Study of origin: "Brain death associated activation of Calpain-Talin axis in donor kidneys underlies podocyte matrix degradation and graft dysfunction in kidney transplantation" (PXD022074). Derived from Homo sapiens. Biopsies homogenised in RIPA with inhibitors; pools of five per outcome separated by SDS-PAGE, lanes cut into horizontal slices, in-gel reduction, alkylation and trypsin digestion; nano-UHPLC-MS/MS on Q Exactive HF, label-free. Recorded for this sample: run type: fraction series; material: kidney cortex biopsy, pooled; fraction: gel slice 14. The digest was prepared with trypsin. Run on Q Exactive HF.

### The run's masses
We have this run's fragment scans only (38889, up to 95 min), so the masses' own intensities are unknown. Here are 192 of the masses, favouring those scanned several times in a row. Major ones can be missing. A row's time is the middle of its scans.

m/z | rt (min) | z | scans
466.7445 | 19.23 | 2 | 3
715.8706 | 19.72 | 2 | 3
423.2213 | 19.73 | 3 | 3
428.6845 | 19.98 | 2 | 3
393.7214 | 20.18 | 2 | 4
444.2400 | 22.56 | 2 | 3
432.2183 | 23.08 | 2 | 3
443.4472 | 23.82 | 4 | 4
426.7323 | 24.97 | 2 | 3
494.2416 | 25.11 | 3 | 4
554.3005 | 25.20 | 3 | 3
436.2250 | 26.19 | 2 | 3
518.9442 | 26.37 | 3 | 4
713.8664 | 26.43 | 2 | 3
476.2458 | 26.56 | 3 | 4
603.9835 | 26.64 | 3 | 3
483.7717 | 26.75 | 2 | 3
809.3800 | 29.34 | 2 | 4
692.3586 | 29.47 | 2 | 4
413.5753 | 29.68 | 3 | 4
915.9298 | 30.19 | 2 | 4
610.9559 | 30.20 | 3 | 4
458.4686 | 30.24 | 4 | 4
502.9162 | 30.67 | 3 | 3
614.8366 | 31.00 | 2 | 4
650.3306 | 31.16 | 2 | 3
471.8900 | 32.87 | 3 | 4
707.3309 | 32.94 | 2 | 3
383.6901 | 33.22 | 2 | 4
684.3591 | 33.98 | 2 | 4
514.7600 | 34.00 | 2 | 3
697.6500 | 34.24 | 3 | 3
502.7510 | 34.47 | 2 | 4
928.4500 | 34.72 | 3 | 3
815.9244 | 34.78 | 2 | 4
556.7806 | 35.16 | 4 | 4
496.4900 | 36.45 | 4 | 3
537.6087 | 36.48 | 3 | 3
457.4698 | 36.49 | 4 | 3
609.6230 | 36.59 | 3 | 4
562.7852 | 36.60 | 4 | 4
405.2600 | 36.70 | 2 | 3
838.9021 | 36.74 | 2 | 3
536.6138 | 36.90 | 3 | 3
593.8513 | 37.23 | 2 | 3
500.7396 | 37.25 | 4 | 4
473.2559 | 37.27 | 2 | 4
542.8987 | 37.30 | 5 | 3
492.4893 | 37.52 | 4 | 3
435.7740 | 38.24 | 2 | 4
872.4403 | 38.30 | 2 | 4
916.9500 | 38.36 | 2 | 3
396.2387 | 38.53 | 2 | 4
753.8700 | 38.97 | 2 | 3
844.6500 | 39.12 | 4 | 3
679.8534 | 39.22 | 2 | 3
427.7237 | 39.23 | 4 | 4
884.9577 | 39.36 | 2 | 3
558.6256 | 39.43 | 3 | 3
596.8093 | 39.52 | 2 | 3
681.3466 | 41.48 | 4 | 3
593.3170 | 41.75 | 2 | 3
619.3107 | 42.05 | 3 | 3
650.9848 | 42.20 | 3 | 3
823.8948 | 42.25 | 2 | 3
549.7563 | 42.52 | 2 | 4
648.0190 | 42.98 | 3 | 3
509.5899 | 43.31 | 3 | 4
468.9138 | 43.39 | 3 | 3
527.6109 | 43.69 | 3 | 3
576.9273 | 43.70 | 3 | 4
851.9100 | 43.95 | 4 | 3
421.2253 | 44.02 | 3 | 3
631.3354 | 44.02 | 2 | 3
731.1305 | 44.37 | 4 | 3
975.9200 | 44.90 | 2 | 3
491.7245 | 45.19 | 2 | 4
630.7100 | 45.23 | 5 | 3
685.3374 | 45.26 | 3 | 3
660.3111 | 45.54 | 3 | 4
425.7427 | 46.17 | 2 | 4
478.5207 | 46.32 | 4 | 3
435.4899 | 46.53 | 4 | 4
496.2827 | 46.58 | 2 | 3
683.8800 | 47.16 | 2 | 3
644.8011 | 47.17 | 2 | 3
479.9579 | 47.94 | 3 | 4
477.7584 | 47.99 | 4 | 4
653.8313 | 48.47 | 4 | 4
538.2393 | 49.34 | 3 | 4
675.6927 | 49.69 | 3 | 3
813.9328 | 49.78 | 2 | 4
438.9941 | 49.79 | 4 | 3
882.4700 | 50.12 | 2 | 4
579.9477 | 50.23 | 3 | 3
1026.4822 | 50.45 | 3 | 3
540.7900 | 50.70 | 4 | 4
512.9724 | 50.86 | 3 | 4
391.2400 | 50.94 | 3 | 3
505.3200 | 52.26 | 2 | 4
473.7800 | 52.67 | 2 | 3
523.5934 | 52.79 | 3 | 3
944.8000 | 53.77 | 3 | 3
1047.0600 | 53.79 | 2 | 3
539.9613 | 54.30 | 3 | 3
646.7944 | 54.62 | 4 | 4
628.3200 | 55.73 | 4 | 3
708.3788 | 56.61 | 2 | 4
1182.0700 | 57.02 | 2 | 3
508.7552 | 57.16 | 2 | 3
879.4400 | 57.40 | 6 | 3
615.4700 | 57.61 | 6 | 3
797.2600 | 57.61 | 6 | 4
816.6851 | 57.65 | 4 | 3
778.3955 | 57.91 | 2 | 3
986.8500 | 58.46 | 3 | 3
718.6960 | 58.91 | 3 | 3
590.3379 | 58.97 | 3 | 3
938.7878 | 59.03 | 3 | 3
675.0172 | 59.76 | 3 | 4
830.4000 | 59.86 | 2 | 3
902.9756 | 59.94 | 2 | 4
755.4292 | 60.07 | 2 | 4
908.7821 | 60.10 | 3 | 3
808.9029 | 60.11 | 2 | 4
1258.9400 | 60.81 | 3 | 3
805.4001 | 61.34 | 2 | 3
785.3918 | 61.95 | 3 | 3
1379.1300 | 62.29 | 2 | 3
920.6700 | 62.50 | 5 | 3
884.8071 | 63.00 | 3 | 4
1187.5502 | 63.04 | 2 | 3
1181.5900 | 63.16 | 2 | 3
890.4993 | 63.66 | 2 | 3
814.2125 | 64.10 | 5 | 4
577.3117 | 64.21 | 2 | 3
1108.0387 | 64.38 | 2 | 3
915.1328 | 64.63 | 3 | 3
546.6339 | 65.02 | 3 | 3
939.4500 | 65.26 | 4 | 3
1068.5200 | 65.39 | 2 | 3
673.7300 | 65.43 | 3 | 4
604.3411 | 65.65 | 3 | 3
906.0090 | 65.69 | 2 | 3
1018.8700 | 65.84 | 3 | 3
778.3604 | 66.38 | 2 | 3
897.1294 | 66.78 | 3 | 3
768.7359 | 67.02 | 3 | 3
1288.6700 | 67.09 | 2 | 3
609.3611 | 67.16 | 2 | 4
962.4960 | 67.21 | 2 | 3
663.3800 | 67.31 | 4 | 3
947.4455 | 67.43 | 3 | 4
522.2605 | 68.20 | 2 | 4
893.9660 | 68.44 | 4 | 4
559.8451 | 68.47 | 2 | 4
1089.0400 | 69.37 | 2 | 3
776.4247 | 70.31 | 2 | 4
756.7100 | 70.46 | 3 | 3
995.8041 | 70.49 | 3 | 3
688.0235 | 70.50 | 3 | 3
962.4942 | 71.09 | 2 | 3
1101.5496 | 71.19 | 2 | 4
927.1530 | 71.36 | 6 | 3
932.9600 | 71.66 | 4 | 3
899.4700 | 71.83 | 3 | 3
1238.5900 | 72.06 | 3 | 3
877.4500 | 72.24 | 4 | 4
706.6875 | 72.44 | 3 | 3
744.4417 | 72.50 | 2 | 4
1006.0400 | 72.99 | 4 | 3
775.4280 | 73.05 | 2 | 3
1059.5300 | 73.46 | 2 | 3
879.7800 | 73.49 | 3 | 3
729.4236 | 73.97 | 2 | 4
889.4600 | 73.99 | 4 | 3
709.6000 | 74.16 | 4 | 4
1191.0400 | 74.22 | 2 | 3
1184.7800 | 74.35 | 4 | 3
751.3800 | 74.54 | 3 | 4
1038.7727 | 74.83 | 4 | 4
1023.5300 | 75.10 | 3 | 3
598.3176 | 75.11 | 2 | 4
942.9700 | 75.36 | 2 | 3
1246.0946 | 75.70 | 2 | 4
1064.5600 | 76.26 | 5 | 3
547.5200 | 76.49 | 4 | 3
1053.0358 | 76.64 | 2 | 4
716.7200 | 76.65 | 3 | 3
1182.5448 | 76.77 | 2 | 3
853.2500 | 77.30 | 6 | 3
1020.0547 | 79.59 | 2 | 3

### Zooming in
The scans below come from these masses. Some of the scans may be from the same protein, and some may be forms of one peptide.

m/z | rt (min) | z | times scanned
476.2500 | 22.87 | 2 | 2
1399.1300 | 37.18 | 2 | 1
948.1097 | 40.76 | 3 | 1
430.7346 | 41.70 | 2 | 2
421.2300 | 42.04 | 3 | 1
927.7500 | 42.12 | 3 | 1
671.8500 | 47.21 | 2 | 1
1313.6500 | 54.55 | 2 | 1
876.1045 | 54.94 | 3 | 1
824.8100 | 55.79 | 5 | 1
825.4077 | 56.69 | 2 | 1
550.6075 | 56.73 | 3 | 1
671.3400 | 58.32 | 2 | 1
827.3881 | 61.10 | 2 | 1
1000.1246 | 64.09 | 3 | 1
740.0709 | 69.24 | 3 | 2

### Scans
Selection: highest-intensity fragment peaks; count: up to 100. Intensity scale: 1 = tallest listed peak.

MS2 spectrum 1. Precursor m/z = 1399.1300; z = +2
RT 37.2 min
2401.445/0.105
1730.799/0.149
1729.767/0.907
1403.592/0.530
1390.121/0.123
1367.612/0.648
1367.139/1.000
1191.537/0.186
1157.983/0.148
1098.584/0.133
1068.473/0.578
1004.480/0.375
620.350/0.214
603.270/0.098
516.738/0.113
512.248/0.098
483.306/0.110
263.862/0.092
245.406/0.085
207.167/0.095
Ranked matches:
  AVAQLHGM(+15.99)EDPTQPDYEATSQSYSR (prob. 90%)
Marked peaks: y4 (512.248) | b6 (620.350) | b10-CH4SO (1004.480) | b10 (1068.473) | y20++ (1157.983) | y10 (1191.537) | parent-H2O++ (1390.121) | y12 (1403.592) | y15 (1729.767)

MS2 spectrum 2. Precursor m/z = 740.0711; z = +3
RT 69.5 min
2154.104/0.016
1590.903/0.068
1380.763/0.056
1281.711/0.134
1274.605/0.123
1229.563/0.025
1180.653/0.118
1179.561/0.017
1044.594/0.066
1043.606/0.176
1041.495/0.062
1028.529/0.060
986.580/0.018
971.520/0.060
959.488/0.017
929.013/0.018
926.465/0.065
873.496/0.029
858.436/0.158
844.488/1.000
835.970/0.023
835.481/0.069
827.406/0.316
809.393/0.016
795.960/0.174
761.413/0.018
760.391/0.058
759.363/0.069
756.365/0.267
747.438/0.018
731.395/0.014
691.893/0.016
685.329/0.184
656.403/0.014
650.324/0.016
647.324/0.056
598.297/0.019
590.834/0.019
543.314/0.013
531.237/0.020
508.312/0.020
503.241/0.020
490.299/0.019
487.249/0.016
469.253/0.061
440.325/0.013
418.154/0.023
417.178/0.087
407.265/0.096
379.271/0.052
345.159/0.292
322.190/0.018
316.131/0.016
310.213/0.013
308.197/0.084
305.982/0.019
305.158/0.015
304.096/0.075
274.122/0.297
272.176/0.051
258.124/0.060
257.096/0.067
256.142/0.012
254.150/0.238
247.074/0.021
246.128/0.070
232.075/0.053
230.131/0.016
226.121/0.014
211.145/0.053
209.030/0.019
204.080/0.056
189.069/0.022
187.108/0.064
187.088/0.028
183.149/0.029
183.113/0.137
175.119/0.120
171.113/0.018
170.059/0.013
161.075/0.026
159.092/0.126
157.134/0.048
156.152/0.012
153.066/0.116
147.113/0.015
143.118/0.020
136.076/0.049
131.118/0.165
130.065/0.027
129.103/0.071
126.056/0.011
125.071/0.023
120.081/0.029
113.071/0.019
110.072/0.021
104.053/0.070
Ranked matches:
  LC(+57.02)AWPPLVTHGLLLQAWSR (prob. 99%)
Marked peaks: imm(H) (110.072) | int(GL-CO) (143.118) | imm(W) (159.092) | int(GL) (171.113) | y1 (175.119) | int(PL-CO) (183.149) | int(C(+57.02)A-CO) (204.080) | int(PL) (211.145) | int(AW-CO) (230.131) | int(C(+57.02)A) (232.075) | a2 (246.128) | int(AW) (258.124) | b2 (274.122) | int(PPL) (308.197) | int(PLV) (310.213) | b3 (345.159) | int(PPLV) (407.265) | int(C(+57.02)AW) (418.154) | a4 (503.241) | int(PPLVT) (508.312) | b4 (531.237) | y10++ (590.834) | y5 (647.324) | y13++ (747.438) | y14++ (795.960) | y15-H2O++ (835.481) | y15-NH3++ (835.970) | y15++ (844.488) | y7 (873.496) | y16-NH3++ (929.013) | y8 (986.580) | y9 (1043.606) | y10 (1180.653) | y11 (1281.711) | y12 (1380.763) | y14 (1590.903)

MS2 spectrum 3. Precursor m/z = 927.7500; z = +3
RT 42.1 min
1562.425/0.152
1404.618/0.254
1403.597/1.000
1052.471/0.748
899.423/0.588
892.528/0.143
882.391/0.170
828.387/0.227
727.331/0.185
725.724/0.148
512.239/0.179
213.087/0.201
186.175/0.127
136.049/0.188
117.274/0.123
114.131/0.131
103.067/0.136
Relative to scan 1, the neutral mass is about 16.02 Da lighter. Recurring here: that scan's y4 and y12. Shifted by that mass: scan 1's b10 to 1052.471.
Ranked matches:
  AVAQLHGMEDPTQPDYEATSQSYSR (prob. 90%)
Marked peaks: int(DP) (213.087) | y4 (512.239) | y6 (727.331) | y7 (828.387) | y8-NH3 (882.391) | y8 (899.423) | b10 (1052.471) | y12 (1403.597)

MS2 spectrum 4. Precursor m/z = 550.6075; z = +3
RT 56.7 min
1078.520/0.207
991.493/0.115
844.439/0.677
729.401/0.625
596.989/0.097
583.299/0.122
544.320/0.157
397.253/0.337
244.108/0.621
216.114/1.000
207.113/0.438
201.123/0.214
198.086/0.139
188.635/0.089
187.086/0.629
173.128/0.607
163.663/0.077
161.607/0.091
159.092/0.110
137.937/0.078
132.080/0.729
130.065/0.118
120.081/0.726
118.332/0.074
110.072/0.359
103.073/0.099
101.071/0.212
Ranked matches:
  GWQSLSFDGGAFHLK (prob. 99%)
Marked peaks: imm(Q) (101.071) | imm(H) (110.072) | imm(F) (120.081) | imm(W) (159.092) | int(SL-CO) (173.128) | int(SL) (201.123) | a2 (216.114) | b2 (244.108) | y3 (397.253) | y4 (544.320) | y7 (729.401) | y9 (991.493) | y10 (1078.520)

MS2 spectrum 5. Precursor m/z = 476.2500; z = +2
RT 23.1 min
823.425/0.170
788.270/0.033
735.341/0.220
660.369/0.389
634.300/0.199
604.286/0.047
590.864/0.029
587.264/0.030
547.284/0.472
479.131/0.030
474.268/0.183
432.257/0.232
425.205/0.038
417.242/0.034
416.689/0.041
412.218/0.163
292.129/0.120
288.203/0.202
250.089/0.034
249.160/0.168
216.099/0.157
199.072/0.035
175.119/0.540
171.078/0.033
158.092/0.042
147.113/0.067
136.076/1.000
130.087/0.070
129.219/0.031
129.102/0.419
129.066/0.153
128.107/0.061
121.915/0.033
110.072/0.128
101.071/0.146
Ranked matches:
  GAYLDKER (prob. 99%)
Marked peaks: a2 (101.071) | b2 (129.066) | imm(Y) (136.076) | y1-NH3 (158.092) | y1 (175.119) | b3 (292.129) | y6++ (412.218) | y3 (432.257) | y4 (547.284) | y5 (660.369) | y6 (823.425)

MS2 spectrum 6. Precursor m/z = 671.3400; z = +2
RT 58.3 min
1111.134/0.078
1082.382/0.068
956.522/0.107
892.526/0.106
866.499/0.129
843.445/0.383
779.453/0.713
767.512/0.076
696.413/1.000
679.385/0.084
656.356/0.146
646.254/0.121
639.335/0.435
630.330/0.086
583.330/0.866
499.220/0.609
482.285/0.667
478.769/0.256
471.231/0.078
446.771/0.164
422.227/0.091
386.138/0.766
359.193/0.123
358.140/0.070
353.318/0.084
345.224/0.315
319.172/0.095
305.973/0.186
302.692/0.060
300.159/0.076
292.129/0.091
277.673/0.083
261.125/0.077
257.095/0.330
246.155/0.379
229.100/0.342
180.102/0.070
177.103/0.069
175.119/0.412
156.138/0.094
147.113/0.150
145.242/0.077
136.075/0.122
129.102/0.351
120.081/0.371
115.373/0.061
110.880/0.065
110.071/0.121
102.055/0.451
Ranked matches:
  C(+39.99)LELM(+15.99)LTHVAR (prob. 75%)
Marked peaks: imm(E) (102.055) | imm(H) (110.071) | y1 (175.119) | a2 (229.100) | y2 (246.155) | b2 (257.095) | int(LM(+15.99)) (261.125) | y3 (345.224) | a3 (358.140) | b3 (386.138) | y7++ (422.227) | y8-CH4SO++ (446.771) | y8++ (478.769) | y4 (482.285) | b4 (499.220) | y5 (583.330) | parent-CH4SO++ (639.335) | b5 (646.254) | y6-NH3 (679.385) | y6 (696.413) | y7-CH4SO (779.453) | y7 (843.445) | y8 (956.522)

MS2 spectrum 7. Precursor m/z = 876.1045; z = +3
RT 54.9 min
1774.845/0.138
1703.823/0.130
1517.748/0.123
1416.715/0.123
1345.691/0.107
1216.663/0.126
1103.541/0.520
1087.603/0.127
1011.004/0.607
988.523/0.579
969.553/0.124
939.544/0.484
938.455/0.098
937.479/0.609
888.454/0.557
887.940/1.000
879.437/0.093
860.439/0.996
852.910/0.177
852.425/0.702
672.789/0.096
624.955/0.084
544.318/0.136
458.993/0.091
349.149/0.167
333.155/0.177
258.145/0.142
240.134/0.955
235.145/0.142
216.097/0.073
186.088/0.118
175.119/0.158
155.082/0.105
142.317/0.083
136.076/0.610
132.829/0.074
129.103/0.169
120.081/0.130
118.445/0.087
Ranked matches:
  ASVYGQFVAGETAEEVKGC(+57.02)VQQLR (prob. 99%)
Marked peaks: imm(F) (120.081) | imm(Y) (136.076) | y1 (175.119) | int(GQ) (186.088) | b3-H2O (240.134) | b3 (258.145) | int(GQF) (333.155) | int(YGQ) (349.149) | y4 (544.318) | b8 (852.425) | y7 (860.439) | y16-NH3++ (879.437) | y16++ (887.940) | y17++ (937.479) | y8 (988.523) | y18++ (1011.004) | y9 (1087.603) | y20++ (1103.541) | y10 (1216.663) | y11 (1345.691) | y12 (1416.715) | y13 (1517.748) | y15 (1703.823) | y16 (1774.845)

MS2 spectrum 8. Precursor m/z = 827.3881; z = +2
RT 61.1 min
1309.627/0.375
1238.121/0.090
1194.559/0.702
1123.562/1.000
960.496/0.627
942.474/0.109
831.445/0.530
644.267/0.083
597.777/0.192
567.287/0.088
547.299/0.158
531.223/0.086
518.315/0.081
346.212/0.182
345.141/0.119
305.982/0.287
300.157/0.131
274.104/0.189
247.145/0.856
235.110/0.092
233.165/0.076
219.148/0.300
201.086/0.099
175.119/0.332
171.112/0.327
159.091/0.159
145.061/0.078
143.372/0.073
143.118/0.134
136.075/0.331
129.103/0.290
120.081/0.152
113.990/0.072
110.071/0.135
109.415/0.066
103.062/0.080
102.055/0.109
Ranked matches:
  SGEAWYEGNLGAMLR (prob. 99%)
Marked peaks: imm(E) (102.055) | imm(Y) (136.075) | int(LG-CO) (143.118) | b2 (145.061) | imm(W) (159.091) | int(LG) (171.112) | y1 (175.119) | int(EA) (201.086) | b3 (274.104) | b4 (345.141) | b5 (531.223) | y5 (547.299) | y8 (831.445) | y9-H2O (942.474) | y9 (960.496) | y10 (1123.562) | y11 (1309.627)

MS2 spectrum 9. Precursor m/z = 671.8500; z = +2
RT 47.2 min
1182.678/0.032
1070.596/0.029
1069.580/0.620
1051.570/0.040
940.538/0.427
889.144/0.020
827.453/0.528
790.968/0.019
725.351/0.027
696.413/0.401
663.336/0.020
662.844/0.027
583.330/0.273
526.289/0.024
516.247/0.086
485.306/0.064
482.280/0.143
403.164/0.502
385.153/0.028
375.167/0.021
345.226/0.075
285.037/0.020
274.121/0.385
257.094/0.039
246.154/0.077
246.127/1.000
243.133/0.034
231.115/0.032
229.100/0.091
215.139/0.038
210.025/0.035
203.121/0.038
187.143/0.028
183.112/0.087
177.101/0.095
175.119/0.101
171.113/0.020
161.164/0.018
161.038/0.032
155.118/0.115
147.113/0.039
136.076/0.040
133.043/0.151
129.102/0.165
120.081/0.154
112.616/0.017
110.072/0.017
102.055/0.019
Ranked matches:
  C(+57.02)LELMLTHVAR (prob. 99%)
Marked peaks: imm(E) (102.055) | imm(H) (110.072) | a1 (133.043) | int(VA) (171.113) | y1 (175.119) | int(LT-CO) (187.143) | int(LT) (215.139) | int(LE) (243.133) | a2 (246.127) | y2 (246.154) | b2 (274.121) | y3 (345.226) | a3 (375.167) | b3-H2O (385.153) | b3 (403.164) | y4 (482.280) | b4 (516.247) | y9-H2O++ (526.289) | y5 (583.330) | parent-H2O++ (662.844) | parent-NH3++ (663.336) | y6 (696.413) | y7 (827.453) | y8 (940.538) | y9-H2O (1051.570) | y9 (1069.580)

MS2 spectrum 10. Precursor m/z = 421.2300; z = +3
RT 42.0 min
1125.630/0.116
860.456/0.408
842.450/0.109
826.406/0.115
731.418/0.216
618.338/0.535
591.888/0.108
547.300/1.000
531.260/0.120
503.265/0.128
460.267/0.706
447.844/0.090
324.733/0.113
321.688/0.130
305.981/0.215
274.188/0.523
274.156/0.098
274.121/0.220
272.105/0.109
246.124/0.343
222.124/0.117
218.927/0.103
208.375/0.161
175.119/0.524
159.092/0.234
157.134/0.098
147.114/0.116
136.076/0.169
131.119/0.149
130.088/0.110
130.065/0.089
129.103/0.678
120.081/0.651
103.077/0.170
Ranked matches:
  LC(+57.02)KELASWVR (prob. 99%)
Marked peaks: imm(W) (159.092) | y1 (175.119) | y3-NH3++ (222.124) | a2 (246.124) | b2 (274.121) | y4++ (274.156) | y2 (274.188) | y3 (460.267) | a4 (503.265) | b4 (531.260) | y4 (547.300) | y5 (618.338) | y6 (731.418) | y7-H2O (842.450) | y7 (860.456)

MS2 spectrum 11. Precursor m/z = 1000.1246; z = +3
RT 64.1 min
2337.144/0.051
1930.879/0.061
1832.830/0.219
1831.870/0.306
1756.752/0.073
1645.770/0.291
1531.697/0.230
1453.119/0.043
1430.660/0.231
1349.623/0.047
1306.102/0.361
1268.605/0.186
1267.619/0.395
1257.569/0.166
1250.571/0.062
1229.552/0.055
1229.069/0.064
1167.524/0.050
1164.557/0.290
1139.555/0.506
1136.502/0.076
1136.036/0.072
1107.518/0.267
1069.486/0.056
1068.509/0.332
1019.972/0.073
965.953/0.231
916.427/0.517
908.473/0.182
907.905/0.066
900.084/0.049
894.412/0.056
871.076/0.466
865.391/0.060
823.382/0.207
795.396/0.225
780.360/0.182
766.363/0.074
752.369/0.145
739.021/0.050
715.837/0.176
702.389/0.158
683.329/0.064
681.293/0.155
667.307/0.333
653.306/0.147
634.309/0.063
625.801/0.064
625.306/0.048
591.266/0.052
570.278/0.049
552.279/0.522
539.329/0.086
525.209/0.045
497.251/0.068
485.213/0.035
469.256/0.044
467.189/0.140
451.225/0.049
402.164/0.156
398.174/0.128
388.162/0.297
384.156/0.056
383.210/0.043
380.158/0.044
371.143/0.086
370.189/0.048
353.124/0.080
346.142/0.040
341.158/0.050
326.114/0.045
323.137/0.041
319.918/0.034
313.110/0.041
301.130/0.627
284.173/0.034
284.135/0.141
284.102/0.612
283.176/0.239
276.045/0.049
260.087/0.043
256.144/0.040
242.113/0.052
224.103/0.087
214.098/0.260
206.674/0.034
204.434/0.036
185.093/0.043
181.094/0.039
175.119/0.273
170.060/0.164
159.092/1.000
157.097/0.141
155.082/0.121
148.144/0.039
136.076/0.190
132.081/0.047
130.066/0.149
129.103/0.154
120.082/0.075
Ranked matches:
  WNSPGEGGPWVWNTYQAC(+57.02)LKDTFER (prob. 99%)
Marked peaks: imm(F) (120.082) | imm(Y) (136.076) | int(PG) (155.082) | int(SP-CO) (157.097) | imm(W) (159.092) | y1 (175.119) | int(SP) (185.093) | int(SPG-H2O) (224.103) | int(SPG) (242.113) | b2-NH3 (284.102) | b2 (301.130) | int(GPW) (341.158) | int(PWV) (383.210) | b3 (388.162) | y3 (451.225) | b4 (485.213) | b5-NH3 (525.209) | y4 (552.279) | y9++ (570.278) | y10-H2O++ (625.306) | y10-NH3++ (625.801) | y10++ (634.309) | y5 (667.307) | int(PWVWN) (683.329) | y11++ (715.837) | y12++ (766.363) | y6 (795.396) | y13++ (823.382) | y22+++ (871.076) | y23+++ (900.084) | y14-NH3++ (907.905) | y7 (908.473) | y14++ (916.427) | y15++ (965.953) | y8 (1068.509) | y17++ (1107.518) | y18++ (1136.036) | y9 (1139.555) | y19++ (1164.557) | b11 (1167.524) | y20++ (1229.069) | y10-NH3 (1250.571) | y21++ (1257.569) | y10 (1267.619) | y22++ (1306.102) | y23++ (1349.623) | y11 (1430.660) | y12 (1531.697) | y13 (1645.770) | y14 (1831.870) | b17 (1930.879)
Likely interfering peptide: SGDAAIVDMVPGKPMC(+57.02)VESFSDYPPLGR, charge 3, m/z 999.14; its peaks: b3 (260.087) | b5 (402.164) | y5 (539.329) | y6 (702.389)

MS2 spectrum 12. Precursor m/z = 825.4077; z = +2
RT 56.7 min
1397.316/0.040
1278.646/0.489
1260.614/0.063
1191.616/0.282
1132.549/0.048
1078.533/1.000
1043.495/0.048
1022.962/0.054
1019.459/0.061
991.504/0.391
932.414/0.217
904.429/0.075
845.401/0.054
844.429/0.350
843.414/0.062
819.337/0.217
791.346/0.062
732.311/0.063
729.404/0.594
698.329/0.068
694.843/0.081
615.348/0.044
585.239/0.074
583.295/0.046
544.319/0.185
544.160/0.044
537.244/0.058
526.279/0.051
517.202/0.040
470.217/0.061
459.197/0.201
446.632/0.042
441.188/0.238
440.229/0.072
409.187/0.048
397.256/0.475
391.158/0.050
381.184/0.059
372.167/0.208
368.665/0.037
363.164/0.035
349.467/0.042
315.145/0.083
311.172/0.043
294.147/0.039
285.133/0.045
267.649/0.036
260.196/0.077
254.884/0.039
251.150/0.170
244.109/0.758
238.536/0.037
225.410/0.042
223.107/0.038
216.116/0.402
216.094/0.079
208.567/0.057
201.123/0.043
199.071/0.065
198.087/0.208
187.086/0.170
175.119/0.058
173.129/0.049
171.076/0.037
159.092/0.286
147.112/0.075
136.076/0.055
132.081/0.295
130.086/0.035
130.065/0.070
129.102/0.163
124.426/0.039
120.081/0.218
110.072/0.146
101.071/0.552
Same neutral mass as scan 4, in a different charge state and at about the same time. The peaks in common include scan 4's b2, y3, y4, y7, y9 and y10.
Ranked matches:
  GWQSLSFDGGAFHLK (prob. 99%)
Marked peaks: imm(Q) (101.071) | imm(H) (110.072) | imm(F) (120.081) | y1-H2O (129.102) | y1-NH3 (130.086) | y1 (147.112) | imm(W) (159.092) | int(SL-CO) (173.129) | int(SL) (201.123) | a2 (216.116) | b2 (244.109) | int(HL) (251.150) | y2 (260.196) | int(FH) (285.133) | int(WQ) (315.145) | b3 (372.167) | y3 (397.256) | b4-H2O (441.188) | b4 (459.197) | y4 (544.319) | y13-H2O++ (694.843) | y7 (729.404) | y8 (844.429) | y9 (991.504) | y10 (1078.533) | y11 (1191.616) | y12 (1278.646)

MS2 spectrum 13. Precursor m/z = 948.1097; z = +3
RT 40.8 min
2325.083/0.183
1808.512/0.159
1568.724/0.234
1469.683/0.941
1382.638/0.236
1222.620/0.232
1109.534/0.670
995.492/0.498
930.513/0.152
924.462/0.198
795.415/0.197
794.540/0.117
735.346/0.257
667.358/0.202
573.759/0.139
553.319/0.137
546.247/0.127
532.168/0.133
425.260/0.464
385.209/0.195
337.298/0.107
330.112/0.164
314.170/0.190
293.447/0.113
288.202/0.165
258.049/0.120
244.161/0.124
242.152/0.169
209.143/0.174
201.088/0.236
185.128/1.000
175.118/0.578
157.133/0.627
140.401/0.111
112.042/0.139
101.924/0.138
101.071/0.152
Ranked matches:
  LAEAM(+15.99)DSGQNLQVSC(+57.02)LNAEQNQHLR (prob. 99%)
Marked peaks: imm(Q) (101.071) | a2 (157.133) | y1 (175.118) | b2 (185.128) | int(AE) (201.088) | y2 (288.202) | b3 (314.170) | b4 (385.209) | y3 (425.260) | y4 (553.319) | y5 (667.358) | y12++ (735.346) | y6 (795.415) | y7 (924.462) | y8 (995.492) | y9 (1109.534) | y10 (1222.620) | y11 (1382.638) | y12 (1469.683)

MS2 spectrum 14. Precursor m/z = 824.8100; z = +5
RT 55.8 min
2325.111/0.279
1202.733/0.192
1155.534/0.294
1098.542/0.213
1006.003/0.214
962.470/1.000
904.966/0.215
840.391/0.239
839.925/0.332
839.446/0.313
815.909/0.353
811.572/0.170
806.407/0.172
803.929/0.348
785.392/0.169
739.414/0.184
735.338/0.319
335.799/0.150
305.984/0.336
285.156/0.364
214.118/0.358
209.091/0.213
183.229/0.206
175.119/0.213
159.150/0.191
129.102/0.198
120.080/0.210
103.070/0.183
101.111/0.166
Ranked matches:
  RPGASLELSPERLAEAMDSGQN(+0.98)LQVSC(+57.02)LNAEQNQHLR (prob. 25%)
  RPGASLELSPERLAEAMDSGQNLQVSC(+57.02)LNAEQN(+0.98)QHLR (prob. 20%)
  RPGASLELSPERLAEAMDSGQNLQVSC(+57.02)LN(+0.98)AEQNQHLR (prob. 15%)
  RPGASLELSPERLAEAMDSGQNLQVSC(+57.02)LNAEQNQHLR isolated at M+1 (prob. 10%)
Marked peaks (top candidate): y1 (175.119) | y12++ (735.338) | b14++ (739.414) | b15++ (803.929) | b16++ (839.446) | y14-NH3++ (840.391) | b17++ (904.966) | b18++ (962.470) | b19++ (1006.003) | b21++ (1098.542)

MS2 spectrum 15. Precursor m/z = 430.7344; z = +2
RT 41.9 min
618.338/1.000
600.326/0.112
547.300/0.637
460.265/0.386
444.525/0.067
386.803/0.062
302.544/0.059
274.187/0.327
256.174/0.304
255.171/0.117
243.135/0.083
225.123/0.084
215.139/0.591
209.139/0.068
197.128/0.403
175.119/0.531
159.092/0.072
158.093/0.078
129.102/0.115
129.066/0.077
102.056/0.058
Relative to scan 10, this peptide measures about 401.21 Da lighter. The peaks in common include scan 10's y1, y2, y3, y4 and y5.
Ranked matches:
  ELASWVR (prob. 99%)
Marked peaks: a1 (102.056) | y1-NH3 (158.093) | imm(W) (159.092) | y1 (175.119) | a2 (215.139) | b2-H2O (225.123) | b2 (243.135) | y2 (274.187) | y3 (460.265) | y4 (547.300) | y5-H2O (600.326) | y5 (618.338)

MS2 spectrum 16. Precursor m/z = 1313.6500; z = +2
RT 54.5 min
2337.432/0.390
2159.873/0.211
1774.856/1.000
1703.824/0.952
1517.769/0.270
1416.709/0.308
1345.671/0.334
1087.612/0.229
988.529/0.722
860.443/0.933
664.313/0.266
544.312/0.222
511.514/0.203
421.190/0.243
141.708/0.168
Same neutral mass as scan 7, at another charge and at about the same time. Recurring here: that scan's y7, y8, y9, y11, y12, y13, y15 and y16.
Ranked matches:
  ASVYGQFVAGETAEEVKGC(+57.02)VQQLR (prob. 90%)
Marked peaks: y4 (544.312) | y7 (860.443) | y8 (988.529) | y9 (1087.612) | y11 (1345.671) | y12 (1416.709) | y13 (1517.769) | y15 (1703.824) | y16 (1774.856)

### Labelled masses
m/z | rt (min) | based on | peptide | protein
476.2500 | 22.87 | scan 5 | GAYLDKER | PRODH2
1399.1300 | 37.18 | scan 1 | AVAQLHGM(+15.99)EDPTQPDYEATSQSYSR | PRODH2
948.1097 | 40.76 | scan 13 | LAEAM(+15.99)DSGQNLQVSC(+57.02)LNAEQNQHLR | PRODH2
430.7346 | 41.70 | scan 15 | ELASWVR | PRODH2
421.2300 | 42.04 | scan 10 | LC(+57.02)KELASWVR | PRODH2
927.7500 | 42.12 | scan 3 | AVAQLHGMEDPTQPDYEATSQSYSR | PRODH2
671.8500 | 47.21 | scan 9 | C(+57.02)LELMLTHVAR | PRODH2
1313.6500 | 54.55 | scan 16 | ASVYGQFVAGETAEEVKGC(+57.02)VQQLR | PRODH2
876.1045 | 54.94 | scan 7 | ASVYGQFVAGETAEEVKGC(+57.02)VQQLR | PRODH2
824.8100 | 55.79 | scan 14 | RPGASLELSPERLAEAMDSGQN(+0.98)LQVSC(+57.02)LNAEQNQHLR (only a guess) | PRODH2, if the peptide is right
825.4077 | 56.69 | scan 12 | GWQSLSFDGGAFHLK | PRODH2
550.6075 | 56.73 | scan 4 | GWQSLSFDGGAFHLK | PRODH2
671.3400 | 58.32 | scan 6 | C(+39.99)LELM(+15.99)LTHVAR (uncertain) | PRODH2, if the peptide is right
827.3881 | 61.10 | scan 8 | SGEAWYEGNLGAMLR | PRODH2
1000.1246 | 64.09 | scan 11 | WNSPGEGGPWVWNTYQAC(+57.02)LKDTFER | PRODH2
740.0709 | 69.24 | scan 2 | LC(+57.02)AWPPLVTHGLLLQAWSR | PRODH2

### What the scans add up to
- Scans 1, 2, 3, 4, 5, 7, 8, 9, 10, 11, 12, 13, 15 and 16: 11 peptides of Hydroxyproline dehydrogenase (PRODH2, Q9UF12). These scans cover residues 18-32, 46-64, 78-101, 123-137, 169-178, 191-215, 259-283 and 305-348 of its 460 residues. Scans 6 and 14 may belong here too.